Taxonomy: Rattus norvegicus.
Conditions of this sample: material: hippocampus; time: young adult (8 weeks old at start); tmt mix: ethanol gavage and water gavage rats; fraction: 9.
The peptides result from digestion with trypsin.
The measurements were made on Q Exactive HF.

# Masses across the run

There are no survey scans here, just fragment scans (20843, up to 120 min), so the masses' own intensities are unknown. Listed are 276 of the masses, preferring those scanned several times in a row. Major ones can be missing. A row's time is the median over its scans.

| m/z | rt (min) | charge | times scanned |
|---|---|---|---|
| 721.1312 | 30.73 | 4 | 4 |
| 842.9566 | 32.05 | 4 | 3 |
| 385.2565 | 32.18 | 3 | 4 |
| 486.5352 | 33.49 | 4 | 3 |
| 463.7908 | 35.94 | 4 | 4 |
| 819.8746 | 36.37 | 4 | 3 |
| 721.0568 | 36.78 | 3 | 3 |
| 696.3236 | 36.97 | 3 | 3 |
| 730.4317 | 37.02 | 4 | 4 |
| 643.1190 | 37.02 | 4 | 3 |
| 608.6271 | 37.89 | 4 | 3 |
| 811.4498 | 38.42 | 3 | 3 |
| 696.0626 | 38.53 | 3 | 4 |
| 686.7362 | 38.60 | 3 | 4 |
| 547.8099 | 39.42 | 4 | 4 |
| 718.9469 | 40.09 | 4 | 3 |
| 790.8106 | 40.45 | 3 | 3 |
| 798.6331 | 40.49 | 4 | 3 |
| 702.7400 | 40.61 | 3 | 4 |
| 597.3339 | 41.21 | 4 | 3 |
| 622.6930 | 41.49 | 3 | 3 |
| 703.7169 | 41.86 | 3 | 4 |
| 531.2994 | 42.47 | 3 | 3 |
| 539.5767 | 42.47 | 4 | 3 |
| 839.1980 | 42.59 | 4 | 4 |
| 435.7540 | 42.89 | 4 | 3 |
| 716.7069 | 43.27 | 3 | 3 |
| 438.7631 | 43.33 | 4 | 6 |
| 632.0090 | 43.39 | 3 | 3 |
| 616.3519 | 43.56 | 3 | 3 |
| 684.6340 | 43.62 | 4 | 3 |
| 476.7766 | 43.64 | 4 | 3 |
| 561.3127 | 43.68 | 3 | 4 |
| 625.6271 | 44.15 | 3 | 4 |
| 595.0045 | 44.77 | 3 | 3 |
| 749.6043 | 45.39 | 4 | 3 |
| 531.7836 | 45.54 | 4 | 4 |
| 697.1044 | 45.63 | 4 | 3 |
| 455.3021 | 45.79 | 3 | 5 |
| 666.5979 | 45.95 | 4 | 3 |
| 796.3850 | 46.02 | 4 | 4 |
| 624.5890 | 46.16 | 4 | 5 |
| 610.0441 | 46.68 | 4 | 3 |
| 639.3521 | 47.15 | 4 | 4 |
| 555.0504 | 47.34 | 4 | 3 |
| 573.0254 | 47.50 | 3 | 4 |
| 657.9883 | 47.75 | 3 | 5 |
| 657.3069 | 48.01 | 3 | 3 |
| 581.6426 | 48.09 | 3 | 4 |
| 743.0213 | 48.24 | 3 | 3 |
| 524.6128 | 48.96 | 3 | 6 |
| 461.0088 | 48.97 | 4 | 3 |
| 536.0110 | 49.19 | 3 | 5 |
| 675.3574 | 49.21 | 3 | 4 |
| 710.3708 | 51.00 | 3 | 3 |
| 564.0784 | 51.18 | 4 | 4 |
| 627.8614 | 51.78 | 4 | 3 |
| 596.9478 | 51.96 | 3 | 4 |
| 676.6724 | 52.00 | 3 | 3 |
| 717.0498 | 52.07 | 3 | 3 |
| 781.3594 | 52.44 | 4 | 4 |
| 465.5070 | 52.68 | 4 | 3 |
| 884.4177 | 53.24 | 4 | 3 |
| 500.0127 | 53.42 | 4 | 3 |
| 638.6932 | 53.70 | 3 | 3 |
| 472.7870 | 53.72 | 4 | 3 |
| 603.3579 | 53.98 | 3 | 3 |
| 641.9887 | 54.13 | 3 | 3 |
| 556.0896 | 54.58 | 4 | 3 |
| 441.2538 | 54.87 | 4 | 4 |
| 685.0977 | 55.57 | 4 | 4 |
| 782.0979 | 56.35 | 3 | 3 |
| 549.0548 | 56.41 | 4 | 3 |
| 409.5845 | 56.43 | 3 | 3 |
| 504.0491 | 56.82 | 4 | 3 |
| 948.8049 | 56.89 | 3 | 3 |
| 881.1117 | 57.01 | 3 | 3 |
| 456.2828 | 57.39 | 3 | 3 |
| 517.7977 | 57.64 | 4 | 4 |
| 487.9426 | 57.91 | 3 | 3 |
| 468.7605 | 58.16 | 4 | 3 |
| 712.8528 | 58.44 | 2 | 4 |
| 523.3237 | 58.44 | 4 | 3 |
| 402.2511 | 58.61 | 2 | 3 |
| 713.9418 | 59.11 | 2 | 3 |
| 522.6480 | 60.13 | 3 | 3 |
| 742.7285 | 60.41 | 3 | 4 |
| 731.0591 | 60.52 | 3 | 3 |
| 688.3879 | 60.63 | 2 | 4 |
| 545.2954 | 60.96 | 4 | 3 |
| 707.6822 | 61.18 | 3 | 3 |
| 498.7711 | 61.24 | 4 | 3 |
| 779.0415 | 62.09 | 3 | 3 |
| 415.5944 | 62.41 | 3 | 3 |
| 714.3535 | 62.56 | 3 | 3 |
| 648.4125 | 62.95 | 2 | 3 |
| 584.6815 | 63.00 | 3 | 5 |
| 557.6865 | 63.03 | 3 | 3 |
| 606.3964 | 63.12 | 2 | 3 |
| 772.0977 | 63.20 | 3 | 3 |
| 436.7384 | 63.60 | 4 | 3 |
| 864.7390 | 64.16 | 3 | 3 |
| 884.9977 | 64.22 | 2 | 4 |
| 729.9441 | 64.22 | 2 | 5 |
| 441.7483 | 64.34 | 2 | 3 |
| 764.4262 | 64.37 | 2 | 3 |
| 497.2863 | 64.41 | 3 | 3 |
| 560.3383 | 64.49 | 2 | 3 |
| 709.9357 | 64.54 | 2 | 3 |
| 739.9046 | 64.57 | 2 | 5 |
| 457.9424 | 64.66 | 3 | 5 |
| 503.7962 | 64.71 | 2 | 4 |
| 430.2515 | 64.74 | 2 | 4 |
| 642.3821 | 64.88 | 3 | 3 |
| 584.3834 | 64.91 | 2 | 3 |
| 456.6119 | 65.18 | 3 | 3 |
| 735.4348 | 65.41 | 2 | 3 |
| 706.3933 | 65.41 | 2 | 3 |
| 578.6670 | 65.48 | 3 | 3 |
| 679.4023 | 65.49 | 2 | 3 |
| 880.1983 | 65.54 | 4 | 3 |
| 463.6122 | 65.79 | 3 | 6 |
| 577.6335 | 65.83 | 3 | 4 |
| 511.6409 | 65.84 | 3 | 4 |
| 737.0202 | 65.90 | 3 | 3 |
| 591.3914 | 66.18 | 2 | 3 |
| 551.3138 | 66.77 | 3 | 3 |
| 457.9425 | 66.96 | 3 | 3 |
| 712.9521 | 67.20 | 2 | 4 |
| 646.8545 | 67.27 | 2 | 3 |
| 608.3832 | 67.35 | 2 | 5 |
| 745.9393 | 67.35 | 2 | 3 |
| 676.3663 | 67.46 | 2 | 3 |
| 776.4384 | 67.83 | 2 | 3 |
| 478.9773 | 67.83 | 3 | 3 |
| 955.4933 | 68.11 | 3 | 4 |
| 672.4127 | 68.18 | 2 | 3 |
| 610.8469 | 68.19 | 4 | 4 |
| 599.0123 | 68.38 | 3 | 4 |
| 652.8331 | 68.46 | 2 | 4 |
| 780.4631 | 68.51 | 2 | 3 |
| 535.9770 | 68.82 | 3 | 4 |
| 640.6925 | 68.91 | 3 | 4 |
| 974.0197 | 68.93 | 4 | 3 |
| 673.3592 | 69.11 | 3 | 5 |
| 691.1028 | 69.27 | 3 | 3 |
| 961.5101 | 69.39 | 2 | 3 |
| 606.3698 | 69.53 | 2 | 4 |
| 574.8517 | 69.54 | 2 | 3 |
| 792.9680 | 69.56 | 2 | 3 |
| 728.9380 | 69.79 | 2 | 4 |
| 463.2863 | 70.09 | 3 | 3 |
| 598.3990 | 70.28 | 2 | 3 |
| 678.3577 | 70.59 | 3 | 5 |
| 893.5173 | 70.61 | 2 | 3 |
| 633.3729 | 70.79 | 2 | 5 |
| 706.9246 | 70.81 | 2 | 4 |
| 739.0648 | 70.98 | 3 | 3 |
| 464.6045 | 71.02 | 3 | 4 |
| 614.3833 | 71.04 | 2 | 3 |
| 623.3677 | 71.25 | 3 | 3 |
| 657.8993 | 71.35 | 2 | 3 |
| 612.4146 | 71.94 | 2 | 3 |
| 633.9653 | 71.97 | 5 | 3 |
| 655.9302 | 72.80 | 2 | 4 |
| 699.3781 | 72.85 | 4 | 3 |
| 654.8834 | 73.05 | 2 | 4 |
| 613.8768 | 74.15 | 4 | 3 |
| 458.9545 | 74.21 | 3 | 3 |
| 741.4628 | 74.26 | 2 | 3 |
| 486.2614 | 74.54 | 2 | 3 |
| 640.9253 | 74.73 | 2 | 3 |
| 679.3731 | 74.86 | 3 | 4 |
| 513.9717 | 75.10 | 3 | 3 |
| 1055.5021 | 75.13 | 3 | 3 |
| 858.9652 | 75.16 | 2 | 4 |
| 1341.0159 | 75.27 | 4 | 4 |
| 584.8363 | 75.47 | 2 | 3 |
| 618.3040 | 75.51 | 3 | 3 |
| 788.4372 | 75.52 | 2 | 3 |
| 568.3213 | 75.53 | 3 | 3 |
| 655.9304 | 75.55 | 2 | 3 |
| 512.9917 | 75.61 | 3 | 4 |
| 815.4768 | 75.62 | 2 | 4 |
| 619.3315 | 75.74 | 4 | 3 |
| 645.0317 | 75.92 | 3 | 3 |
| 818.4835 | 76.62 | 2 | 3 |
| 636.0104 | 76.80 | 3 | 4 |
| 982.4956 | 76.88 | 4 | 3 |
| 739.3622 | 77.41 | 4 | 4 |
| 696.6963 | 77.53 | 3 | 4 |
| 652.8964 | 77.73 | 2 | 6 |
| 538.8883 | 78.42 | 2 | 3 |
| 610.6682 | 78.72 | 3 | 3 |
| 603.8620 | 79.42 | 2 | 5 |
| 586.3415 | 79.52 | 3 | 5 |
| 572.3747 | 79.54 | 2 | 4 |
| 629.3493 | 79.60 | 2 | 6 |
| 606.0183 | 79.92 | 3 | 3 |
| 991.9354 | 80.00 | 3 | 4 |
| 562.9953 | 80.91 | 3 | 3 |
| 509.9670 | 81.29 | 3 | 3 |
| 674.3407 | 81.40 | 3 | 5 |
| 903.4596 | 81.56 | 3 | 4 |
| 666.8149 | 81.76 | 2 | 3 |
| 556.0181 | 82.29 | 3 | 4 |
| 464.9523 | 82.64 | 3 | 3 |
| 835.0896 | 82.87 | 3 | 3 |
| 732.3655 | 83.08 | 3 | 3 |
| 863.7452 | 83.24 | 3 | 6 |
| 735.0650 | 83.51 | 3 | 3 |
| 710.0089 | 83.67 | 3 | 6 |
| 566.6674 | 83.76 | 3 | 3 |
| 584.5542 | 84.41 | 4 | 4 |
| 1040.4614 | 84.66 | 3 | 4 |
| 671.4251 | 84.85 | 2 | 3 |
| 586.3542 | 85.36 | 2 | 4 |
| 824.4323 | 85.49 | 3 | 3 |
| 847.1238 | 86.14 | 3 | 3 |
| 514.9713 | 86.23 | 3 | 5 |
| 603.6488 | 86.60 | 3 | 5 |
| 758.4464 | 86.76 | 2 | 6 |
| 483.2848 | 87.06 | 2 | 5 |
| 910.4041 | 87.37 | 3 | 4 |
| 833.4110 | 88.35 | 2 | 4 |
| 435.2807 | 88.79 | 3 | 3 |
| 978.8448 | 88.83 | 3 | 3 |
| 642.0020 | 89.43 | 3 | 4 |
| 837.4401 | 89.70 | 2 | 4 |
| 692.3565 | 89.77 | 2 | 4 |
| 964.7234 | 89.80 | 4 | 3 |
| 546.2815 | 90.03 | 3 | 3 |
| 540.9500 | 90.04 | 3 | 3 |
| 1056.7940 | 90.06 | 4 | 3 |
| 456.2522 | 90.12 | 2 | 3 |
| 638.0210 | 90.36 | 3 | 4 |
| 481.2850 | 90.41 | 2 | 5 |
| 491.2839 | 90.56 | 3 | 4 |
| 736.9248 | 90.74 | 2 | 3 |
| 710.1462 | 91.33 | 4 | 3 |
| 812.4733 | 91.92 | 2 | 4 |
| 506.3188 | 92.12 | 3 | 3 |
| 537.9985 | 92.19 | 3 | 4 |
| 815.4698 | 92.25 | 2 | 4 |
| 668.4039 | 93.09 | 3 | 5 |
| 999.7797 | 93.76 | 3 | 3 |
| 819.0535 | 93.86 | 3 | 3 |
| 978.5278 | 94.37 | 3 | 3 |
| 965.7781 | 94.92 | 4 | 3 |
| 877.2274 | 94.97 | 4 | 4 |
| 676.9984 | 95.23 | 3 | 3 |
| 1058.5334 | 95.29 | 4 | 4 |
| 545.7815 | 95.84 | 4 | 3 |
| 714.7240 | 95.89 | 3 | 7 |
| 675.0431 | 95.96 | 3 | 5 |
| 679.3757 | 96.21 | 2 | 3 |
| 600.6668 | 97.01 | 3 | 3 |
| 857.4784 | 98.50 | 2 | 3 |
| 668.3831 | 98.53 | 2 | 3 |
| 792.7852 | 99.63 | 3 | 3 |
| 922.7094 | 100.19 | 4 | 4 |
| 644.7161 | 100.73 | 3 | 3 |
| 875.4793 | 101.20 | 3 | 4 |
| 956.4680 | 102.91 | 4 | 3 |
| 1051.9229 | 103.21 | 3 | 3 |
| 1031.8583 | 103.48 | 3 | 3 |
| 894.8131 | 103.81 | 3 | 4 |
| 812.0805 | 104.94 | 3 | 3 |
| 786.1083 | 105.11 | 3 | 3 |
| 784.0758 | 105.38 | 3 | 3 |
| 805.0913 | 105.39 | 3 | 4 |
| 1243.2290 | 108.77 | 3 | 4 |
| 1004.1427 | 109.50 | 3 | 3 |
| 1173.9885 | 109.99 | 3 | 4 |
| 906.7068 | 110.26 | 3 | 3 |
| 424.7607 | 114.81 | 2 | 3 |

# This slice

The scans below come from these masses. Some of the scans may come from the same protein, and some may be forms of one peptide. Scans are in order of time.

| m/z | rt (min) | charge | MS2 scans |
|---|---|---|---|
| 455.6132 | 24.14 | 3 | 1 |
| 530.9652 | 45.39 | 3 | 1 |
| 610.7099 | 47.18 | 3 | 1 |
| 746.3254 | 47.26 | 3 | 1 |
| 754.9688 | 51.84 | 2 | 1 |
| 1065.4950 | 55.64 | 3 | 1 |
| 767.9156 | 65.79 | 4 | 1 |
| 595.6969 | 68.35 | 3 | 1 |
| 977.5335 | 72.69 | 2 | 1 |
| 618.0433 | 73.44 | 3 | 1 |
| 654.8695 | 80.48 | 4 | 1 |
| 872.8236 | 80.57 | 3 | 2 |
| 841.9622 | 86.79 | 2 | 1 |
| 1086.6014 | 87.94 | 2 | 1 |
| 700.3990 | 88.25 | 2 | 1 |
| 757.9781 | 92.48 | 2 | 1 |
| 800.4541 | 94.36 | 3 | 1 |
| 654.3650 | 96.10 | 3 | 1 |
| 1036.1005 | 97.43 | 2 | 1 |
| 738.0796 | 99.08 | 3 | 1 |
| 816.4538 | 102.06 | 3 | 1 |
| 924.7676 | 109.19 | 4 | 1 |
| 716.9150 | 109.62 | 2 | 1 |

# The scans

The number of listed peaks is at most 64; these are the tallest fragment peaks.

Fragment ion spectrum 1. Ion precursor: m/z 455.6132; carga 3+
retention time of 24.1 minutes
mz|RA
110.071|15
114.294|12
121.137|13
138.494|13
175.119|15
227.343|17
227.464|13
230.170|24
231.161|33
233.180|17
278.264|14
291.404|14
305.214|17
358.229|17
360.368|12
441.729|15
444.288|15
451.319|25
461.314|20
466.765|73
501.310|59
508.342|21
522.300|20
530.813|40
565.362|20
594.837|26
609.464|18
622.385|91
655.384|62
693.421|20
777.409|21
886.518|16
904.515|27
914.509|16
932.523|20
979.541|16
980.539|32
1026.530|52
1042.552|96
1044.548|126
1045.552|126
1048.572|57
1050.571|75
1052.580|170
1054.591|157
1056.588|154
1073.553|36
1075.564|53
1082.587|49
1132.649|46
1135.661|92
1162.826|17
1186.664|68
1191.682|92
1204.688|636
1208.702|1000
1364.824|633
Candidate peptides:
  [TMTpro]-RGPGAGGGK[TMTpro]: 90%
From: WAS/WASL-interacting protein family member 3 (Wipf3, Q9Z0G8)
Matched peaks: 1364.824 -> p+; 622.385 -> y4+; 655.384 -> b4-NH3+; 501.310 -> b2-NH3+; 231.161 -> b1++; 904.515 -> y8+; 451.319 -> y1+; 508.342 -> y2+; 565.362 -> y3+; 693.421 -> y5+; 461.314 -> b1+; 305.214 -> intact tag; 914.509 -> b8+; 886.518 -> a8+

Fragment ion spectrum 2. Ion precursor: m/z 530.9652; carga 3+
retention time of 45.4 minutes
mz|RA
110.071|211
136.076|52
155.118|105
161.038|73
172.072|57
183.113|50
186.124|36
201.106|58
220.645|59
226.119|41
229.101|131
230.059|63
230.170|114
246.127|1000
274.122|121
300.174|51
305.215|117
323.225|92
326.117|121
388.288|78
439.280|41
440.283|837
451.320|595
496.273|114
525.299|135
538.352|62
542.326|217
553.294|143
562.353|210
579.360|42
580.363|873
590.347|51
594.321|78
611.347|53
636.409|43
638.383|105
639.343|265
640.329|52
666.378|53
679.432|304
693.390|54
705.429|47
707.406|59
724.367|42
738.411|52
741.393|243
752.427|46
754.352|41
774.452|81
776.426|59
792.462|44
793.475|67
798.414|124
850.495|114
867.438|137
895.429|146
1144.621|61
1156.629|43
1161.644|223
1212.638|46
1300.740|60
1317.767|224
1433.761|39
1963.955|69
Candidate peptides:
  [TMTpro]-C[Carbamidomethyl]LYGNVEK[TMTpro]: 99%
From: Heterogeneous nuclear ribonucleoprotein L (Hnrnpl, F1LQ48)
Matched peaks: 580.363 -> y2+; 451.320 -> y1+; 679.432 -> y3+; 741.393 -> b3+; 562.353 -> y2-H2O+; 895.429 -> b5-NH3+; 798.414 -> b4+; 305.215 -> intact tag; 850.495 -> y5+; 793.475 -> y4+; 136.076 -> immonium Y

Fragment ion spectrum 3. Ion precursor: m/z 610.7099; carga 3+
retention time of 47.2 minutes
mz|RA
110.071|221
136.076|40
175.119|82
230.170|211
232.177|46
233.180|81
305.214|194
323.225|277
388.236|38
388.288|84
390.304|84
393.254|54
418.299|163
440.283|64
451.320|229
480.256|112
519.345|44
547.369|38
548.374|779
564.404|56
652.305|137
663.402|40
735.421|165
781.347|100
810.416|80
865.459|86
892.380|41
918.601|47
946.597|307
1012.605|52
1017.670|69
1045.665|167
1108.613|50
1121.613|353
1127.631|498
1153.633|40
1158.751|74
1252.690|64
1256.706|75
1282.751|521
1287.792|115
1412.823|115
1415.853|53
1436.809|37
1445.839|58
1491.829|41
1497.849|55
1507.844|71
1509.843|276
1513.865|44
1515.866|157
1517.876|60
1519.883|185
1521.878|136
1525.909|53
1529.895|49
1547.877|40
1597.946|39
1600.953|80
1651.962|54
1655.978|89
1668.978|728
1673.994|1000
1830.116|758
Candidate peptides:
  [TMTpro]-ITTDK[TMTpro]DPK[TMTpro]: 99%
From: E3 ubiquitin-protein ligase ZFP91 (Zfp91, F1MAJ8)
Matched peaks: 548.374 -> y2+; 1830.116 -> p+; 1282.751 -> b6+; 451.320 -> y1+; 305.214 -> intact tag; 735.421 -> b4+; 418.299 -> b1+; 1412.823 -> y7+; 390.304 -> a1+; 519.345 -> b2+; 663.402 -> y3+

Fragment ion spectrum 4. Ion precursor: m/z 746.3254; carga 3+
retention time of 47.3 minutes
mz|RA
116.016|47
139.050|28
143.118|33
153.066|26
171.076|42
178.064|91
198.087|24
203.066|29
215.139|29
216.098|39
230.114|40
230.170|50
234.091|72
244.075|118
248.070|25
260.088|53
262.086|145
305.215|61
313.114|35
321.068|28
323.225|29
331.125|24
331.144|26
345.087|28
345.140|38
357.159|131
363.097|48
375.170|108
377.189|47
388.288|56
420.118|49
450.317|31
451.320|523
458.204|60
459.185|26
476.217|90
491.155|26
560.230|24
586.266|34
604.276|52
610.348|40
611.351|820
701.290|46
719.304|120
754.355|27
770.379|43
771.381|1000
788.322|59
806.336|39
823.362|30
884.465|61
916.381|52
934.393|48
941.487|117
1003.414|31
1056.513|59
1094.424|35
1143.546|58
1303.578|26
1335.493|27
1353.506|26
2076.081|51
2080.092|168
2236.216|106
Candidate peptides:
  C[Carbamidomethyl]TLTQDSQC[Carbamidomethyl]SDGLC[Carbamidomethyl]C[Carbamidomethyl]K[TMTpro]: 99%
From: ADAM metallopeptidase domain 22 (Adam22, A0A8I5Y6E8)
Matched peaks: 771.381 -> y3+; 611.351 -> y2+; 451.320 -> y1+; 262.086 -> b2+; 357.159 -> b3-H2O+; 719.304 -> b6+; 244.075 -> b2-H2O+; 941.487 -> y5+; 375.170 -> b3+; 476.217 -> b4+; 234.091 -> a2+; 884.465 -> y4+; 305.215 -> intact tag; 458.204 -> b4-H2O+; 1056.513 -> y6+; 788.322 -> b7-H2O+; 1143.546 -> y7+; 260.088 -> int(SDG); 604.276 -> b5+; 916.381 -> b8-H2O+; 420.118 -> int(C[Carbamidomethyl]SDG); 363.097 -> int(C[Carbamidomethyl]SD); 934.393 -> b8+; 701.290 -> b6-H2O+; 230.114 -> int(TQ); 806.336 -> b7+; 216.098 -> int(SQ); 345.140 -> int(TQD); 313.114 -> int(QDS-H2O); 1094.424 -> b9+; 586.266 -> b5-H2O+; 215.139 -> int(TL); 203.066 -> int(DS); 321.068 -> int(C[Carbamidomethyl]C[Carbamidomethyl]); 345.087 -> int(C[Carbamidomethyl]SD-H2O); 754.355 -> y3-NH3+; 1335.493 -> b12-H2O+; 491.155 -> int(DSQC[Carbamidomethyl]); 331.144 -> int(GLC[Carbamidomethyl]); 1353.506 -> b12+; 1303.578 -> y8+; 459.185 -> int(QDSQ); 248.070 -> int(C[Carbamidomethyl]S); 198.087 -> int(SQ-H2O); 331.125 -> int(QDS)

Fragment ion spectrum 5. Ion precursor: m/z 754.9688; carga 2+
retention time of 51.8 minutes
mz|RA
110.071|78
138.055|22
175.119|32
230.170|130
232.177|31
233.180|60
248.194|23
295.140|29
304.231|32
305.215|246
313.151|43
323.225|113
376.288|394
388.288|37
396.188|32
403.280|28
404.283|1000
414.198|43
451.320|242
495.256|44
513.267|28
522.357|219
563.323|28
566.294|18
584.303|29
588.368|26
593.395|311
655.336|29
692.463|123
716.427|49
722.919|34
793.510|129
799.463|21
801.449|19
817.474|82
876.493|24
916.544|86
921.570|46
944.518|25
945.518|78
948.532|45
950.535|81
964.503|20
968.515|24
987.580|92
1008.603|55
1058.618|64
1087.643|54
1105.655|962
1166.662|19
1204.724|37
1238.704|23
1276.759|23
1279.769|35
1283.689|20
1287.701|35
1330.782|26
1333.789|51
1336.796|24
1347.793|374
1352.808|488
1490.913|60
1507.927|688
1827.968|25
Candidate peptides:
  [TMTpro]-VPSQTVAAK[TMTpro]: 99%
From: DNA topoisomerase 2 (Top2b, A0A8I5Y7L4)
Matched peaks: 404.283 -> b1+; 1105.655 -> y8+; 376.288 -> a1+; 593.395 -> y3+; 305.215 -> intact tag; 451.320 -> y1+; 522.357 -> y2+; 793.510 -> y5+; 692.463 -> y4+; 987.580 -> b7+; 916.544 -> b6+; 817.474 -> b5+; 1058.618 -> b8+; 1008.603 -> y7+; 1087.643 -> y8-H2O+; 716.427 -> b4+; 921.570 -> y6+; 313.151 -> int(PSQ); 414.198 -> int(PSQT); 584.303 -> int(PSQTVA); 295.140 -> int(PSQ-H2O); 513.267 -> int(PSQTV); 588.368 -> b3+; 799.463 -> b5-H2O+

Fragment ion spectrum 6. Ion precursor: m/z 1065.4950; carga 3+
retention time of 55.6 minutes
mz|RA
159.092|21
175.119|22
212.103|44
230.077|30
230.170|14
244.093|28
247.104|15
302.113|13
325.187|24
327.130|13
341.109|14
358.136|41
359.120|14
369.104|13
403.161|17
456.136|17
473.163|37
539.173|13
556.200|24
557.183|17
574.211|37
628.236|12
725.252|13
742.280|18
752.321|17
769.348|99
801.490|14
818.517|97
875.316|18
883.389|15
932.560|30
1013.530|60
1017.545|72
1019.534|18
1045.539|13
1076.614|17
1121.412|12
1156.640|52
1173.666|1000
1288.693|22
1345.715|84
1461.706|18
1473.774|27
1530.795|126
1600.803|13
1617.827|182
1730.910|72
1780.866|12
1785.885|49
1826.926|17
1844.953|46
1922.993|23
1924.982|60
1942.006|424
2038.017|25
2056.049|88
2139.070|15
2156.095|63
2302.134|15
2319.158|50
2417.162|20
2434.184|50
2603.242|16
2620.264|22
Candidate peptides:
  NDQDTWDYTNPNLSGQGDPGSNPNK[TMTpro]R: 99%
From: Heterogeneous nuclear ribonucleoprotein L (Hnrnpl, F1LQ48)
Matched peaks: 1173.666 -> y8+; 1942.006 -> y16+; 1617.827 -> y13+; 1530.795 -> y12+; 818.517 -> y4+; 2056.049 -> y17+; 1345.715 -> y10+; 1730.910 -> y14+; 1924.982 -> y16-NH3+; 1156.640 -> y8-NH3+; 1844.953 -> y15+; 212.103 -> int(NP); 358.136 -> b3+; 473.163 -> b4+; 574.211 -> b5+; 932.560 -> y5+; 230.077 -> b2+; 244.093 -> int(DQ); 1473.774 -> y11+; 556.200 -> b5-H2O+; 325.187 -> int(PNL); 1288.693 -> y9+; 175.119 -> y1+; 159.092 -> immonium W; 2417.162 -> y20-H2O+; 742.280 -> b6-H2O+; 875.316 -> b7+; 403.161 -> int(DTW); 1076.614 -> y7+; 456.136 -> b4-NH3+; 557.183 -> b5-NH3+; 2603.242 -> y21-H2O+; 2139.070 -> y18-H2O+; 2302.134 -> y19-H2O+; 801.490 -> y4-NH3+; 341.109 -> b3-NH3+; 359.120 -> int(DQD); 302.113 -> int(WD); 327.130 -> int(GDPG); 1600.803 -> y13-NH3+; 1121.412 -> b9-H2O+

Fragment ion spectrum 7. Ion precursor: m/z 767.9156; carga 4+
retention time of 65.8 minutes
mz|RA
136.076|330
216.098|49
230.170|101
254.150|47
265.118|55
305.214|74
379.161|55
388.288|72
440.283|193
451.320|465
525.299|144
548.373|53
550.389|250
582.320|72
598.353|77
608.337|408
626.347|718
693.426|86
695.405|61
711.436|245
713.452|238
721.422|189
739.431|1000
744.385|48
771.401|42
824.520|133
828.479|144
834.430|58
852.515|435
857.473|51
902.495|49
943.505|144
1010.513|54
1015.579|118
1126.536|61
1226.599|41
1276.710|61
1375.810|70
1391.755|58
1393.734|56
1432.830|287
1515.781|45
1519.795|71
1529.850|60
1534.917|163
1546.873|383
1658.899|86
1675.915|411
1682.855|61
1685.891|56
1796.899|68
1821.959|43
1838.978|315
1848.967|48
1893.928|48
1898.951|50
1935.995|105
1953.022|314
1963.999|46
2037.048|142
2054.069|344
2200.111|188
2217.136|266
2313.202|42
Candidate peptides:
  [TMTpro]-YGTLIYTNYENGK[TMTpro]DDYVK[TMTpro]: 99%
From: Glutathione S-transferase P (Gstp1, P04906)
Matched peaks: 739.431 -> b4+; 626.347 -> b3+; 451.320 -> y1+; 852.515 -> b5+; 1675.915 -> y9+; 608.337 -> b3-H2O+; 1546.873 -> y8+; 2054.069 -> y12+; 136.076 -> immonium Y; 1838.978 -> y10+; 1953.022 -> y11+; 1432.830 -> y7+; 2217.136 -> y13+; 550.389 -> y2+; 711.436 -> a4+; 713.452 -> y3+; 440.283 -> a1+; 721.422 -> b4-H2O+; 2200.111 -> y13-NH3+; 943.505 -> y5+; 525.299 -> b2+; 828.479 -> y4+; 2037.048 -> y12-NH3+; 824.520 -> a5+; 1015.579 -> b6+; 1935.995 -> y11-NH3+; 1658.899 -> y9-NH3+; 598.353 -> a3+; 305.214 -> intact tag; 1375.810 -> y6+; 1529.850 -> y8-NH3+; 1393.734 -> b9+; 379.161 -> int(YTN); 265.118 -> int(YT); 216.098 -> int(TN); 1821.959 -> y10-NH3+; 2313.202 -> y14-NH3+

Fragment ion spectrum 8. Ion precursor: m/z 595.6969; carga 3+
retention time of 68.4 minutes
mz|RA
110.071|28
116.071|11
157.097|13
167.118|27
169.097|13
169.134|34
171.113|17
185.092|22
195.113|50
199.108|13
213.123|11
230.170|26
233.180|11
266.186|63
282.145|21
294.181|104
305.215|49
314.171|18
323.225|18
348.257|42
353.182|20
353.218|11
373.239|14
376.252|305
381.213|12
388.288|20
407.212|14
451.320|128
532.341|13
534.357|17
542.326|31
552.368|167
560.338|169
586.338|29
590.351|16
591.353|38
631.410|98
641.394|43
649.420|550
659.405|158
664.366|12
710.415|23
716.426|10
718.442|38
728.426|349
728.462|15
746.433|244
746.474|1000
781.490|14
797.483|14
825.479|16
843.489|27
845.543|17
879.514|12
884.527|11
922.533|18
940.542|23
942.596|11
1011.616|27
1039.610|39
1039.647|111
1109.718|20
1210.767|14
Candidate peptides:
  [TMTpro]-APSVSPPVPPTK[TMTpro]: 99%
From: WAS/WASL-interacting protein family member 3 (Wipf3, Q9Z0G8)
Matched peaks: 746.474 -> y4+; 649.420 -> y3+; 728.426 -> b5-H2O+; 376.252 -> b1+; 746.433 -> b5+; 560.338 -> b3+; 552.368 -> y2+; 659.405 -> b4+; 451.320 -> y1+; 1039.647 -> y7+; 294.181 -> int(PPV); 631.410 -> y3-H2O+; 195.113 -> int(PP); 305.215 -> intact tag; 641.394 -> b4-H2O+; 348.257 -> a1+; 1039.610 -> b8+; 718.442 -> a5+; 542.326 -> b3-H2O+; 167.118 -> int(PP-CO); 843.489 -> b6+; 1011.616 -> a8+; 940.542 -> b7+; 185.092 -> int(PS); 282.145 -> int(SPP); 922.533 -> b7-H2O+; 845.543 -> y5+; 534.357 -> y2-H2O+; 171.113 -> int(PT-CO); 825.479 -> b6-H2O+; 728.462 -> y4-H2O+; 532.341 -> a3+; 157.097 -> int(PS-CO); 199.108 -> int(PT); 381.213 -> int(VSPP); 942.596 -> y6+

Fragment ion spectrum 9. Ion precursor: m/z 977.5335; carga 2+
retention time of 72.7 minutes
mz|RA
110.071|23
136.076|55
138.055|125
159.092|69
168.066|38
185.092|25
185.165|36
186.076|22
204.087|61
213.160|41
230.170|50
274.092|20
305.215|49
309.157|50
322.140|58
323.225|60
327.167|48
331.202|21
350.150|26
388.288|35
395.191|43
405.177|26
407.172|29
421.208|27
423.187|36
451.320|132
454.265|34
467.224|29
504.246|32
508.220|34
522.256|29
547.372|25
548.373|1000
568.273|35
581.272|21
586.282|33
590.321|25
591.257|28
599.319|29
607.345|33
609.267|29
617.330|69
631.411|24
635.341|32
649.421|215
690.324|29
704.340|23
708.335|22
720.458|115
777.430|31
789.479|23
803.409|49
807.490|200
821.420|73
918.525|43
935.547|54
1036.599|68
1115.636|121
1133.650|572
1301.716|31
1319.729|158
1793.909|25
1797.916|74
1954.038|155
Candidate peptides:
  VLTTGYWPTQSATPK[TMTpro]: 99%
From: Cullin-3 (Cul3, B5DF89)
Matched peaks: 548.373 -> y2+; 1133.650 -> y8+; 649.421 -> y3+; 807.490 -> y5+; 1319.729 -> y9+; 451.320 -> y1+; 1115.636 -> y8-H2O+; 720.458 -> y4+; 821.420 -> b7+; 159.092 -> immonium W; 617.330 -> b6-H2O+; 1036.599 -> y7+; 322.140 -> int(TGY); 136.076 -> immonium Y; 935.547 -> y6+; 309.157 -> int(PTQ-H2O); 305.215 -> intact tag; 803.409 -> b7-H2O+; 327.167 -> int(PTQ); 918.525 -> y6-NH3+; 213.160 -> b2+; 185.165 -> a2+; 423.187 -> int(TTGY); 508.220 -> int(TGYW); 454.265 -> b5-H2O+; 586.282 -> int(PTQSAT); 607.345 -> a6+; 635.341 -> b6+; 1301.716 -> y9-H2O+; 407.172 -> int(GYW); 350.150 -> int(YW); 631.411 -> y3-H2O+; 789.479 -> y5-H2O+

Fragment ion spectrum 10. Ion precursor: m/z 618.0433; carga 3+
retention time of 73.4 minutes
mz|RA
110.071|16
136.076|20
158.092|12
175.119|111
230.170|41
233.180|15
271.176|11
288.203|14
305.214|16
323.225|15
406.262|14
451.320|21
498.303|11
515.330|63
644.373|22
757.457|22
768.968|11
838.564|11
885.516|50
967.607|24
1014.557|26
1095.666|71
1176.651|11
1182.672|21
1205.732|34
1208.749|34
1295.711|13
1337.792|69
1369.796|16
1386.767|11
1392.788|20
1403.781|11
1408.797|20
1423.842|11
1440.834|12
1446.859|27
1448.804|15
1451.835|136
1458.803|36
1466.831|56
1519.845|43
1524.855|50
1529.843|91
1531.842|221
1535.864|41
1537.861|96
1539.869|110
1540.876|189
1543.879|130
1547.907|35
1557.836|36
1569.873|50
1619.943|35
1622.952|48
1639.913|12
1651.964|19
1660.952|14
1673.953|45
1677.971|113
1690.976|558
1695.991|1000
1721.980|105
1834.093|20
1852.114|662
Candidate peptides:
  [TMTpro]-TK[TMTpro]EQIENLLR: 99%
From: RCG40012, isoform CRA_a (Pgm2l1, A6I6M0)
Matched peaks: 1852.114 -> p+; 1451.835 -> b7+; 175.119 -> y1+; 1095.666 -> b4+; 1337.792 -> b6+; 515.330 -> y4+; 885.516 -> y7+; 1208.749 -> b5+; 1446.859 -> y9+; 1014.557 -> y8+; 967.607 -> b3+; 644.373 -> y5+; 757.457 -> y6+; 305.214 -> intact tag; 406.262 -> b1+; 288.203 -> y2+; 158.092 -> y1-NH3+; 498.303 -> y4-NH3+; 838.564 -> b2+; 271.176 -> y2-NH3+; 1423.842 -> a7+

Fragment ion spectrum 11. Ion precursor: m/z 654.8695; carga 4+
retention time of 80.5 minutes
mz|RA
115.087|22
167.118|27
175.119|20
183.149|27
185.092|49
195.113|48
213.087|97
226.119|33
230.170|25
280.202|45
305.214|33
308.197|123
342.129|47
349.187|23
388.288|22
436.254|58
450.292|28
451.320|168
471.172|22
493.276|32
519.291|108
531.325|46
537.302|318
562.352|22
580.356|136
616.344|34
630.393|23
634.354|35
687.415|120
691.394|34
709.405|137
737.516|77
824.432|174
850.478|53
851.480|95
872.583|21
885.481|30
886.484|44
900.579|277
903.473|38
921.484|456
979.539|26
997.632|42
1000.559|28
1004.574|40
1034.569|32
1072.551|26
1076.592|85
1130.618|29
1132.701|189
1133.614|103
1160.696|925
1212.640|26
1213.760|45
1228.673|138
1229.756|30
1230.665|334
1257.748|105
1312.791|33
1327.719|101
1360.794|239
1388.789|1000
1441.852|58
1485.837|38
Candidate peptides:
  [TMTpro]-K[TMTpro]YPYPMPPLPDEEK[TMTpro]: 99%
From: ADAM metallopeptidase domain 22 (Adam22, A0A8I5Y6E8)
Matched peaks: 1388.789 -> b6+; 1160.696 -> b4+; 921.484 -> y5+; 900.579 -> b2+; 1360.794 -> a6+; 1132.701 -> a4+; 824.432 -> y4+; 451.320 -> y1+; 1228.673 -> y8+; 709.405 -> y3+; 308.197 -> int(PPL); 1257.748 -> b5+; 213.087 -> int(PD); 737.516 -> b1+; 185.092 -> int(PD-CO); 195.113 -> int(PP); 342.129 -> int(PDE); 997.632 -> b3+; 1485.837 -> b7+; 903.473 -> y5-H2O+; 691.394 -> y3-H2O+; 305.214 -> intact tag; 1034.569 -> y6+; 1229.756 -> a5+; 167.118 -> int(PP-CO); 562.352 -> y2-H2O+; 471.172 -> int(PDEE); 872.583 -> a2+

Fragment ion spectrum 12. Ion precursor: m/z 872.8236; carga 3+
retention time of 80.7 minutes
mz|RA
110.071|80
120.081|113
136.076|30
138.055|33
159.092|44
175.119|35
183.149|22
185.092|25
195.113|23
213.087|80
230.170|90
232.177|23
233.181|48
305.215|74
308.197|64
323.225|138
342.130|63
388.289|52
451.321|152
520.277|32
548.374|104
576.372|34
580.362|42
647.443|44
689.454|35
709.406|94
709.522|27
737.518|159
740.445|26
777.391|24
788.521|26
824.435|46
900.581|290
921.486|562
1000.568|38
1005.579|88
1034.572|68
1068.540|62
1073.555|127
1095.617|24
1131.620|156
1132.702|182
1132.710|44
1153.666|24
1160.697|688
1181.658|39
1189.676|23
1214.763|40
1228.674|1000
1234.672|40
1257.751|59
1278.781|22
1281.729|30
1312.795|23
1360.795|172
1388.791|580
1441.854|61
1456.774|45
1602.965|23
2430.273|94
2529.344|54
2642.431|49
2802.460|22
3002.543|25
Same neutral mass as scan 11, in a different charge state and at about the same time. The peaks in common include scan 11's b5+, b6+, y1+, y3+, y4+, y5+, y6+ and y8+.
Candidate peptides:
  [TMTpro]-K[TMTpro]YPYPMPPLPDEEK[TMTpro]: 99%
From: ADAM metallopeptidase domain 22 (Adam22, A0A8I5Y6E8)
Matched peaks: 1228.674 -> y8+; 1160.697 -> b4+; 1388.791 -> b6+; 921.486 -> y5+; 900.581 -> b2+; 1132.702 -> a4+; 1360.795 -> a6+; 737.518 -> b1+; 1131.620 -> y7+; 451.321 -> y1+; 709.406 -> y3+; 213.087 -> int(PD); 305.215 -> intact tag; 1034.572 -> y6+; 308.197 -> int(PPL); 342.130 -> int(PDE); 1257.751 -> b5+; 824.435 -> y4+; 1456.774 -> y10+; 580.362 -> y2+; 520.277 -> int(PPLPD); 136.076 -> immonium Y; 709.522 -> a1+; 185.092 -> int(PD-CO); 195.113 -> int(PP)

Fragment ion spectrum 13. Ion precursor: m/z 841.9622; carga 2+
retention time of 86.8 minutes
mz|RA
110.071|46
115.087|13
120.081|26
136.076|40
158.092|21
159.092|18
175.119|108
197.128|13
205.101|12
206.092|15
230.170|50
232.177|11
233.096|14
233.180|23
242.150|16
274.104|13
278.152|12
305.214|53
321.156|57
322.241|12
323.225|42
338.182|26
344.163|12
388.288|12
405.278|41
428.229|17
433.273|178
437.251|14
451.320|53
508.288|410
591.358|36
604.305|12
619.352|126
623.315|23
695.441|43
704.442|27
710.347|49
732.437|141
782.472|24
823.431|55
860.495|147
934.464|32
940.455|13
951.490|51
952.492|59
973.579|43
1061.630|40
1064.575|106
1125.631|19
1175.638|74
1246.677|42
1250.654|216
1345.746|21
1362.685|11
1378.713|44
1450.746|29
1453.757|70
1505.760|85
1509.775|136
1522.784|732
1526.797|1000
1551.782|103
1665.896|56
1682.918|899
Candidate peptides:
  [TMTpro]-QWIQISDAVYR: 99%
From: Protein Niban 2 (Niban2, B4F7E8)
Matched peaks: 1682.918 -> p+; 508.288 -> y4+; 1250.654 -> y10+; 433.273 -> b1+; 860.495 -> b4+; 732.437 -> b3+; 619.352 -> b2+; 175.119 -> y1+; 1064.575 -> y9+; 1175.638 -> b7+; 952.492 -> y8+ M+1; 321.156 -> y2-NH3+; 823.431 -> y7+; 305.214 -> intact tag; 951.490 -> y8+; 710.347 -> y6+; 973.579 -> b5+; 1246.677 -> b8+; 405.278 -> a1+; 136.076 -> immonium Y; 591.358 -> a2+; 934.464 -> y8-NH3+; 704.442 -> a3+; 338.182 -> y2+; 623.315 -> y5+; 158.092 -> y1-NH3+; 1345.746 -> b9+; 159.092 -> immonium W; 428.229 -> int(WIQ); 437.251 -> y3+; 274.104 -> int(SDA)

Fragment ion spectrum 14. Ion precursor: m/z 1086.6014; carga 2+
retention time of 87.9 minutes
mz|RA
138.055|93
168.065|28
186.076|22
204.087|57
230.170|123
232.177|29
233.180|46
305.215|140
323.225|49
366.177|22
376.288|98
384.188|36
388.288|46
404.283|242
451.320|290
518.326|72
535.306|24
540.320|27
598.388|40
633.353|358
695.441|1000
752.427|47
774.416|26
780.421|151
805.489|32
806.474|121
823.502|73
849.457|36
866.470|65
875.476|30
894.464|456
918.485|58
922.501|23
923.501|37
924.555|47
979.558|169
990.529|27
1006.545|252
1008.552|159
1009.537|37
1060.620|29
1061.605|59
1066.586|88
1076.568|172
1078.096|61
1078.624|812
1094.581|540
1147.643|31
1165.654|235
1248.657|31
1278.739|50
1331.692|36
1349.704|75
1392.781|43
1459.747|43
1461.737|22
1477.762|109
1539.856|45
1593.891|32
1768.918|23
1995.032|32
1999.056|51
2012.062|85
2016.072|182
Candidate peptides:
  [TMTpro]-VNDFNLSPGTQPFK[TMTpro]: 99%
From: Eukaryotic translation initiation factor 2A (Eif2a, A0A8I6GH40)
Matched peaks: 695.441 -> y3+; 1078.624 -> y7+; 1094.581 -> b7+; 894.464 -> b5+; 633.353 -> b3+; 451.320 -> y1+; 404.283 -> b1+; 1165.654 -> y8+; 1076.568 -> b7-H2O+; 780.421 -> b4+; 305.215 -> intact tag; 806.474 -> y4-NH3+; 1477.762 -> b11+; 376.288 -> a1+; 1066.586 -> a7+; 1349.704 -> b10+; 823.502 -> y4+; 518.326 -> b2+; 866.470 -> a5+; 1078.096 -> p-NH3++; 1061.605 -> y7-NH3+; 1278.739 -> y9+; 924.555 -> y5+; 752.427 -> a4+; 1539.856 -> y11+; 1392.781 -> y10+; 1459.747 -> b11-H2O+; 598.388 -> y2+; 1331.692 -> b10-H2O+; 384.188 -> int(PGTQ); 805.489 -> y4-H2O+; 1248.657 -> b9+; 1147.643 -> y8-H2O+; 1060.620 -> y7-H2O+; 990.529 -> b6-NH3+; 1768.918 -> y13+

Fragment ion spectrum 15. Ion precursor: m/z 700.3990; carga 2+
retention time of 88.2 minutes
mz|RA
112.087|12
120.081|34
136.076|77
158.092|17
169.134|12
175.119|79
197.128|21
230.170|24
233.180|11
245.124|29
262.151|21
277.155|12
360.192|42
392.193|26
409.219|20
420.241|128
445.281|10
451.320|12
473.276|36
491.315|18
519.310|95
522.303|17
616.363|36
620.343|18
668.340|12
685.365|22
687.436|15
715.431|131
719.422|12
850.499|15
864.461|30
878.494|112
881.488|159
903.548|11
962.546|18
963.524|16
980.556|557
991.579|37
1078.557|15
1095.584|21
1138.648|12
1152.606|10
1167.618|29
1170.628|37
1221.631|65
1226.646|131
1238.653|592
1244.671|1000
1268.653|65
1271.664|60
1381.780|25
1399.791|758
Candidate peptides:
  [TMTpro]-DVPVYLFSR: 99%
From: RCG40012, isoform CRA_a (Pgm2l1, A6I6M0)
Matched peaks: 1399.791 -> p+; 980.556 -> y8+; 881.488 -> y7+; 715.431 -> b4+; 420.241 -> b1+; 878.494 -> b5+; 519.310 -> b2+; 175.119 -> y1+; 136.076 -> immonium Y; 360.192 -> int(PVY); 991.579 -> b6+; 473.276 -> int(PVYL); 616.363 -> b3+; 120.081 -> immonium F; 864.461 -> y7-NH3+; 245.124 -> y2-NH3+; 392.193 -> y3-NH3+; 685.365 -> y5+; 262.151 -> y2+; 409.219 -> y3+; 491.315 -> a2+; 962.546 -> y8-H2O+; 620.343 -> int(PVYLF); 522.303 -> y4+; 158.092 -> y1-NH3+; 963.524 -> y8-NH3+; 850.499 -> a5+; 687.436 -> a4+; 1138.648 -> b7+; 112.087 -> immonium R-NH3; 668.340 -> y5-NH3+

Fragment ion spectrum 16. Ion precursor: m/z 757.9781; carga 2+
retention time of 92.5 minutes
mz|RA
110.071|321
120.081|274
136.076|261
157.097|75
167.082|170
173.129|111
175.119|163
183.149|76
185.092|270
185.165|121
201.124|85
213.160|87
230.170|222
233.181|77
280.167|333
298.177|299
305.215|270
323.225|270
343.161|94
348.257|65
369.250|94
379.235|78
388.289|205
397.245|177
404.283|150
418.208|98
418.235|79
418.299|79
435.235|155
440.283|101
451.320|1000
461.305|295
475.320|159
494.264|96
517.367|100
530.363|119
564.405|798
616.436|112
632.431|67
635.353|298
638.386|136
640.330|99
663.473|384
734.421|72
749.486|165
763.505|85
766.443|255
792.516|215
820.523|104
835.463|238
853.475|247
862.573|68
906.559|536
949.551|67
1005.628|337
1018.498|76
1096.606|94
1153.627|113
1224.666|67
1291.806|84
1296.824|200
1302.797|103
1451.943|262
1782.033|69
Candidate peptides:
  VLPSIVNEVLK[TMTpro]: 99%
From: Prohibitin-2 (Phb2, Q5XIH7)
Matched peaks: 451.320 -> y1+; 564.405 -> y2+; 906.559 -> y5+; 663.473 -> y3+; 1005.628 -> y6+; 280.167 -> int(LPS-H2O); 298.177 -> int(LPS); 305.215 -> intact tag; 835.463 -> b8-NH3+; 792.516 -> y4+; 397.245 -> b4+; 185.165 -> a2+; 1302.797 -> y9+; 640.330 -> int(PSIVNE); 369.250 -> a4+; 343.161 -> int(VNE); 213.160 -> b2+; 379.235 -> b4-H2O+

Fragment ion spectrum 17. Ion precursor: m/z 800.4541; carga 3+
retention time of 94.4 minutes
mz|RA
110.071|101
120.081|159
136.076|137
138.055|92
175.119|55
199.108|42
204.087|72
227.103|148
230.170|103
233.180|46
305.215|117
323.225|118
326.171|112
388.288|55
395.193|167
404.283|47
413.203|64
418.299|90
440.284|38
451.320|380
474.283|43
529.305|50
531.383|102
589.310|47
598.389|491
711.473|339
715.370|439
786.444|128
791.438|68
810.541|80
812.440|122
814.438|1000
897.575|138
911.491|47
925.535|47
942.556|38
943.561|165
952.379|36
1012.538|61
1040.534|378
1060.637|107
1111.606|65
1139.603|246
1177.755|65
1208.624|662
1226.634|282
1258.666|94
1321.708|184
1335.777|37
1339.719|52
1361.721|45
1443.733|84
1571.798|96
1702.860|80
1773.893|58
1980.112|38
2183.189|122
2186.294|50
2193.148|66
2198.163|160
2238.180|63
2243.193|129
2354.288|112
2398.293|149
Candidate peptides:
  [TMTpro]-SHGEVPEVSIYSVIFK[TMTpro]: 99%
From: Astrotactin-2 (Astn2, A0A096MK06)
Matched peaks: 814.438 -> b5+; 1208.624 -> b9-H2O+; 598.389 -> y2+; 715.370 -> b4+; 451.320 -> y1+; 1040.534 -> b7+; 711.473 -> y3+; 1226.634 -> b9+; 1139.603 -> b8+; 1321.708 -> b10-H2O+; 120.081 -> immonium F; 227.103 -> int(PE); 897.575 -> y5+; 136.076 -> immonium Y; 786.444 -> a5+; 305.215 -> intact tag; 326.171 -> int(EVP); 1060.637 -> y6+; 110.071 -> immonium H; 1571.798 -> b12-H2O+; 810.541 -> y4+; 1111.606 -> a8+; 413.203 -> int(PEVS); 1012.538 -> a7+; 1339.719 -> b10+; 529.305 -> b2+; 911.491 -> b6+; 199.108 -> int(PE-CO); 440.284 -> y5-H2O++

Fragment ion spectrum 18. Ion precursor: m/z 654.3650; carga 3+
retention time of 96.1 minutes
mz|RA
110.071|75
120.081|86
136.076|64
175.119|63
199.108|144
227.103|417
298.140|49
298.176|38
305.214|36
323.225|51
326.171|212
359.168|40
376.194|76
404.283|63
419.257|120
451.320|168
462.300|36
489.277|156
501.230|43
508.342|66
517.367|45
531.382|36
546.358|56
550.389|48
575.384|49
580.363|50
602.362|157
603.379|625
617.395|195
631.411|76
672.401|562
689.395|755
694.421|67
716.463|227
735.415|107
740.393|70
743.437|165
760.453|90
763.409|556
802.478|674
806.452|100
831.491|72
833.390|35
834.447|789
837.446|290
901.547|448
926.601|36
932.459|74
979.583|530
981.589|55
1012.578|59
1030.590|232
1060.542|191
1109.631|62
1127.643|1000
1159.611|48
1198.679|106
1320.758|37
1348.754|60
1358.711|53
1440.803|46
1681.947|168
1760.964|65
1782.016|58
Candidate peptides:
  [TMTpro]-NALC[Carbamidomethyl]APEVISLINSR: 99%
From: FAS-associated factor 2 (Faf2, Q5BK32)
Matched peaks: 1127.643 -> y10+; 834.447 -> b5+; 689.395 -> y6+; 802.478 -> y7+; 603.379 -> b3+; 763.409 -> b4+; 901.547 -> y8+; 227.103 -> int(PE); 1030.590 -> y9+; 326.171 -> int(PEV); 1060.542 -> b7+; 602.362 -> y5+; 489.277 -> y4+; 199.108 -> int(PE-CO); 419.257 -> b1+; 735.415 -> a4+; 1198.679 -> y11+; 806.452 -> a5+; 376.194 -> y3+; 175.119 -> y1+; 1109.631 -> y10-H2O+; 1012.578 -> y9-H2O+; 1358.711 -> y12+; 298.140 -> int(APE); 575.384 -> a3+; 1159.611 -> b8+; 359.168 -> y3-NH3+; 305.214 -> intact tag; 462.300 -> a2+

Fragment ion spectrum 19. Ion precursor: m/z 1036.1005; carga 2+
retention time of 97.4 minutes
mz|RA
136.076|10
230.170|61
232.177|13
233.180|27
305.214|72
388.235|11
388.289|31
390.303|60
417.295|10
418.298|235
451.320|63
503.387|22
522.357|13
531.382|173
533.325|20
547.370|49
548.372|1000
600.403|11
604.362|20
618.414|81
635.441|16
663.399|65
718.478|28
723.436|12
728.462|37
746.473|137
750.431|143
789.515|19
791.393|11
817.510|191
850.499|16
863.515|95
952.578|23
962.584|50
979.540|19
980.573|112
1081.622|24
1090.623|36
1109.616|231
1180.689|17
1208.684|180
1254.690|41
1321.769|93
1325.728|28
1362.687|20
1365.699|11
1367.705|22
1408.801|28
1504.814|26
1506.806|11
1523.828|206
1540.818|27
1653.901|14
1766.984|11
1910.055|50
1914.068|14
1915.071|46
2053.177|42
Candidate peptides:
  [TMTpro]-LISQAYEVLSDPK[TMTpro]: 99%
From: DnaJ (Hsp40) homolog, subfamily A, member 4 (Dnaja4, Q4QR73)
Matched peaks: 548.372 -> y2+; 418.298 -> b1+; 1109.616 -> b7+; 1523.828 -> b11+; 817.510 -> b5+; 1208.684 -> b8+; 531.382 -> b2+; 750.431 -> y4+; 746.473 -> b4+; 980.573 -> b6+; 863.515 -> y5+; 1321.769 -> b9+; 618.414 -> b3+; 305.214 -> intact tag; 663.399 -> y3+; 451.320 -> y1+; 390.303 -> a1+; 962.584 -> y6+; 1254.690 -> y8+; 728.462 -> b4-H2O+; 1325.728 -> y9+; 1408.801 -> b10+; 718.478 -> a4+; 1540.818 -> y11+; 1081.622 -> a7+; 952.578 -> a6+; 503.387 -> a2+; 789.515 -> a5+; 1180.689 -> a8+; 1653.901 -> y12+; 600.403 -> b3-H2O+; 1506.806 -> b11-NH3+; 136.076 -> immonium Y

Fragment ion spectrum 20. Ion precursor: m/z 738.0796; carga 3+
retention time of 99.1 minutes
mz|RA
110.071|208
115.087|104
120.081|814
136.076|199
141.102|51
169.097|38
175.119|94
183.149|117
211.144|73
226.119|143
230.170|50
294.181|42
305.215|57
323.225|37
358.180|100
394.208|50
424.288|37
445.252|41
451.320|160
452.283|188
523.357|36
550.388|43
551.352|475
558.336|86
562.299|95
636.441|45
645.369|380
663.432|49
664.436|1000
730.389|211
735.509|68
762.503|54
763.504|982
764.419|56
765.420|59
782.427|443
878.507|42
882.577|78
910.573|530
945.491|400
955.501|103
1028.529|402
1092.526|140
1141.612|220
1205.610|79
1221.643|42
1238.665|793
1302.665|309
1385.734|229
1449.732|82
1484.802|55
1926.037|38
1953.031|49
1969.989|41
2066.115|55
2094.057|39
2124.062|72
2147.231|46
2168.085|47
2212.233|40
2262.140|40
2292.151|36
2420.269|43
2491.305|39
Candidate peptides:
  [TMTpro]-FVLVFPLM[Oxidation]YHSLNGVR: 99%
From: Succinate dehydrogenase cytochrome b560 subunit, mitochondrial (Sdhc, F7FI92)
Matched peaks: 664.436 -> b3+; 763.504 -> b4+; 120.081 -> immonium F; 1238.665 -> y11-CH4SO+; 910.573 -> b5+; 551.352 -> b2+; 782.427 -> y7+; 1028.529 -> y9-CH4SO+; 945.491 -> y8+; 645.369 -> y6+; 1302.665 -> y11+; 1385.734 -> y12-CH4SO+; 1141.612 -> y10-CH4SO+; 110.071 -> immonium H; 136.076 -> immonium Y; 452.283 -> b1+; 1092.526 -> y9+; 183.149 -> int(PL-CO); 358.180 -> int(PLM[Oxidation]); 175.119 -> y1+; 558.336 -> y5+; 1449.732 -> y12+; 1205.610 -> y10+; 882.577 -> a5+; 211.144 -> int(PL); 735.509 -> a4+; 305.215 -> intact tag; 764.419 -> y7-H2O+; 1484.802 -> y13-CH4SO+; 636.441 -> a3+; 445.252 -> y4+; 2212.233 -> p+; 424.288 -> a1+; 523.357 -> a2+

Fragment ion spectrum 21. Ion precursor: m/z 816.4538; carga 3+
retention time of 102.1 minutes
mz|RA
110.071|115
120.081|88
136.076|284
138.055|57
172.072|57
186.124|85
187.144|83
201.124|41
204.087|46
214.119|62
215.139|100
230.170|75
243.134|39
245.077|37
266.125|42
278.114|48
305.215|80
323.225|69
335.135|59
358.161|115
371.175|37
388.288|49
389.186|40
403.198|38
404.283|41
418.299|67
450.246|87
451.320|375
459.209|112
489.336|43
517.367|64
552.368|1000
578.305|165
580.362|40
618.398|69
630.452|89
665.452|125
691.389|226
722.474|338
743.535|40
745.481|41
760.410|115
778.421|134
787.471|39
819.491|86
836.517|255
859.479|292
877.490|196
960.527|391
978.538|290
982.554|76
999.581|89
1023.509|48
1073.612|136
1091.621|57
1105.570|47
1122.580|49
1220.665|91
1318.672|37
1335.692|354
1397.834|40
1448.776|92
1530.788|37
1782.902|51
Candidate peptides:
  NVVHQLSVTLEDLYNGITK[TMTpro]: 99%
From: DnaJ (Hsp40) homolog, subfamily A, member 4 (Dnaja4, Q4QR73)
Matched peaks: 552.368 -> y2+; 960.527 -> b9-H2O+; 451.320 -> y1+; 1335.692 -> b12+; 722.474 -> y4+; 859.479 -> b8-H2O+; 978.538 -> b9+; 136.076 -> immonium Y; 836.517 -> y5+; 691.389 -> b6+; 877.490 -> b8+; 578.305 -> b5+; 1073.612 -> b10-H2O+; 778.421 -> b7+; 665.452 -> y3+; 110.071 -> immonium H; 358.161 -> int(LED); 760.410 -> b7-H2O+; 459.209 -> int(TLED); 215.139 -> int(TL); 1448.776 -> b13+; 1220.665 -> b11+; 999.581 -> y6+; 450.246 -> b4+; 819.491 -> y5-NH3+; 186.124 -> a2+; 187.144 -> int(TL-CO); 305.215 -> intact tag; 982.554 -> y6-NH3+; 214.119 -> b2+; 335.135 -> int(YNG); 172.072 -> int(NG); 1091.621 -> b10+; 1782.902 -> b16+; 278.114 -> int(YN); 266.125 -> int(HQ); 201.124 -> int(LS); 243.134 -> int(LE); 245.077 -> int(ED); 1318.672 -> b12-NH3+

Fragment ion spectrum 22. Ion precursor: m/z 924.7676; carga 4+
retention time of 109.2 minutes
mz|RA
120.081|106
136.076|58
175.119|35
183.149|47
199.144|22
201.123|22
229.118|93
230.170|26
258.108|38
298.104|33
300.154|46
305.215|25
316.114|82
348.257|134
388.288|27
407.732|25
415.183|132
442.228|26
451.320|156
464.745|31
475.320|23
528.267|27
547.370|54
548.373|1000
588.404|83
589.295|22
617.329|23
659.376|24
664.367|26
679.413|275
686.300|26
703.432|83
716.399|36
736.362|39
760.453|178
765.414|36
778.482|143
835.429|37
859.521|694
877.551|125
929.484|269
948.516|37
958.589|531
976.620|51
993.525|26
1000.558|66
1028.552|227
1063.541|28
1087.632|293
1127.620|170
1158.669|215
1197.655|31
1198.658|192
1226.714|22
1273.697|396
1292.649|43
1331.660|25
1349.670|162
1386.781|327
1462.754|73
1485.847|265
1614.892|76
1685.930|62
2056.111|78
Candidate peptides:
  [TMTpro]-GLIDGVVEADLVEALQEFGPISYVVVMPK[TMTpro]: 99%
From: Heterogeneous nuclear ribonucleoprotein L (Hnrnpl, F1LQ48)
Matched peaks: 548.373 -> y2+; 859.521 -> b6+; 958.589 -> b7+; 1273.697 -> b10+; 1386.781 -> b11+; 1087.632 -> b8+; 679.413 -> y3+; 1485.847 -> b12+; 1158.669 -> b9+; 760.453 -> b5+; 451.320 -> y1+; 778.482 -> y4+; 415.183 -> int(VEAD); 877.551 -> y5+; 120.081 -> immonium F; 229.118 -> int(ID); 588.404 -> b3+; 703.432 -> b4+; 316.114 -> int(EAD); 2056.111 -> b17+; 1614.892 -> b13+; 1685.930 -> b14+; 136.076 -> immonium Y; 976.620 -> y6+; 300.154 -> int(VEA); 258.108 -> int(QE); 298.104 -> int(EAD-H2O); 442.228 -> int(EALQ); 305.215 -> intact tag; 659.376 -> int(PISYVV); 475.320 -> b2+; 1226.714 -> y8+; 201.123 -> int(IS); 199.144 -> int(VV)

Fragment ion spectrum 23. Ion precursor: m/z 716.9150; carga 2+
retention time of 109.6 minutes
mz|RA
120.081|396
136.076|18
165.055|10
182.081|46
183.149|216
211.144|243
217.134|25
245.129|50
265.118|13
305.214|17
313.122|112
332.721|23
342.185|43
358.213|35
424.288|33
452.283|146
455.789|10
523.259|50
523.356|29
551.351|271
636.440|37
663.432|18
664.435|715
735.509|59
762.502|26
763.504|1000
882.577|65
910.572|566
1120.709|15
Compared with scan 20, the neutral mass is about 779.40 Da lighter. Shared peaks include that scan's b1+, b2+, b3+, b4+ and b5+. Moved by the same mass: scan 20's y9+ to 313.122 (y2+ here), y11+ to 523.259 (y4+ here).
Candidate peptides:
  [TMTpro]-FVLVFPLMY: 99%
From: Succinate dehydrogenase cytochrome b560 subunit, mitochondrial (Sdhc, F7FI92)
Matched peaks: 763.504 -> b4+; 664.435 -> b3+; 910.572 -> b5+; 120.081 -> immonium F; 551.351 -> b2+; 211.144 -> int(PL); 183.149 -> int(PL-CO); 452.283 -> b1+; 313.122 -> y2+; 882.577 -> a5+; 735.509 -> a4+; 245.129 -> int(FP); 523.259 -> y4+; 182.081 -> y1+; 342.185 -> int(PLM); 636.440 -> a3+; 358.213 -> int(FPL); 424.288 -> a1+; 523.356 -> a2+; 217.134 -> int(FP-CO); 136.076 -> immonium Y; 305.214 -> intact tag; 1120.709 -> b7+

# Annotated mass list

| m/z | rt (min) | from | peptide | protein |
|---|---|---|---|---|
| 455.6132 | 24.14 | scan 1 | [TMTpro]-RGPGAGGGK[TMTpro] | Wipf3 |
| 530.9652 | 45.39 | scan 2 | [TMTpro]-C[Carbamidomethyl]LYGNVEK[TMTpro] | Hnrnpl |
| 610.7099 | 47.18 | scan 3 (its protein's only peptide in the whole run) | [TMTpro]-ITTDK[TMTpro]DPK[TMTpro] | Zfp91 (rests on one peptide) |
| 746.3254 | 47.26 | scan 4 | C[Carbamidomethyl]TLTQDSQC[Carbamidomethyl]SDGLC[Carbamidomethyl]C[Carbamidomethyl]K[TMTpro] | Adam22 |
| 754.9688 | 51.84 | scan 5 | [TMTpro]-VPSQTVAAK[TMTpro] | Top2b |
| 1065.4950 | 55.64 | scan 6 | NDQDTWDYTNPNLSGQGDPGSNPNK[TMTpro]R | Hnrnpl |
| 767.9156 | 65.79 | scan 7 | [TMTpro]-YGTLIYTNYENGK[TMTpro]DDYVK[TMTpro] | Gstp1 |
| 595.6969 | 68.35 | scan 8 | [TMTpro]-APSVSPPVPPTK[TMTpro] | Wipf3 |
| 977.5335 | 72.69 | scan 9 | VLTTGYWPTQSATPK[TMTpro] | Cul3 |
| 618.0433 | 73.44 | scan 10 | [TMTpro]-TK[TMTpro]EQIENLLR | Pgm2l1 |
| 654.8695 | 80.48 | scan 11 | [TMTpro]-K[TMTpro]YPYPMPPLPDEEK[TMTpro] | Adam22 |
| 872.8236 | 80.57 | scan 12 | [TMTpro]-K[TMTpro]YPYPMPPLPDEEK[TMTpro] | Adam22 |
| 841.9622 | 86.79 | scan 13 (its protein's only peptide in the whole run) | [TMTpro]-QWIQISDAVYR | Niban2 (rests on one peptide) |
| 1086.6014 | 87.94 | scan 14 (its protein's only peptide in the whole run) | [TMTpro]-VNDFNLSPGTQPFK[TMTpro] | Eif2a (rests on one peptide) |
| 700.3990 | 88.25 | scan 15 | [TMTpro]-DVPVYLFSR | Pgm2l1 |
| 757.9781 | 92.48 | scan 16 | VLPSIVNEVLK[TMTpro] | Phb2 |
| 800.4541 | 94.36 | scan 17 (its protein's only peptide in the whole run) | [TMTpro]-SHGEVPEVSIYSVIFK[TMTpro] | Astn2 (rests on one peptide) |
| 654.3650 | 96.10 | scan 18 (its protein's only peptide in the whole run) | [TMTpro]-NALC[Carbamidomethyl]APEVISLINSR | Faf2 (rests on one peptide) |
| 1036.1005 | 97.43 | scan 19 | [TMTpro]-LISQAYEVLSDPK[TMTpro] | Dnaja4 |
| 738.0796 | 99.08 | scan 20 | [TMTpro]-FVLVFPLM[Oxidation]YHSLNGVR | Sdhc |
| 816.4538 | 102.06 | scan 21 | NVVHQLSVTLEDLYNGITK[TMTpro] | Dnaja4 |
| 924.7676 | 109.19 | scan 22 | [TMTpro]-GLIDGVVEADLVEALQEFGPISYVVVMPK[TMTpro] | Hnrnpl |
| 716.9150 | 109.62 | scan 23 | [TMTpro]-FVLVFPLMY | Sdhc |

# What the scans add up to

- Scans 1 and 8: 2 peptides of WAS/WASL-interacting protein family member 3 (Wipf3, Q9Z0G8). These scans cover residues 204-215 and 375-383 of its 485 residues.
- Scans 2, 6 and 22: 3 peptides of Heterogeneous nuclear ribonucleoprotein L (Hnrnpl, F1LQ48). These scans cover residues 105-133, 275-300 and 438-445 of its 623 residues.
- Scans 4, 11 and 12: 2 peptides of ADAM metallopeptidase domain 22 (Adam22, A0A8I5Y6E8). These scans cover residues 474-489 and 940-953 of its 967 residues.
- Scans 10 and 15: 2 peptides of RCG40012, isoform CRA_a (Pgm2l1, A6I6M0). These scans cover residues 41-50 and 142-150 of its 621 residues.
- Scans 19 and 21: 2 peptides of DnaJ (Hsp40) homolog, subfamily A, member 4 (Dnaja4, Q4QR73). These scans cover residues 205-217 and 265-283 of its 555 residues.
- Scans 20 and 23: 2 peptides of Succinate dehydrogenase cytochrome b560 subunit, mitochondrial (Sdhc, F7FI92). These scans cover residues 118-133 of its 169 residues.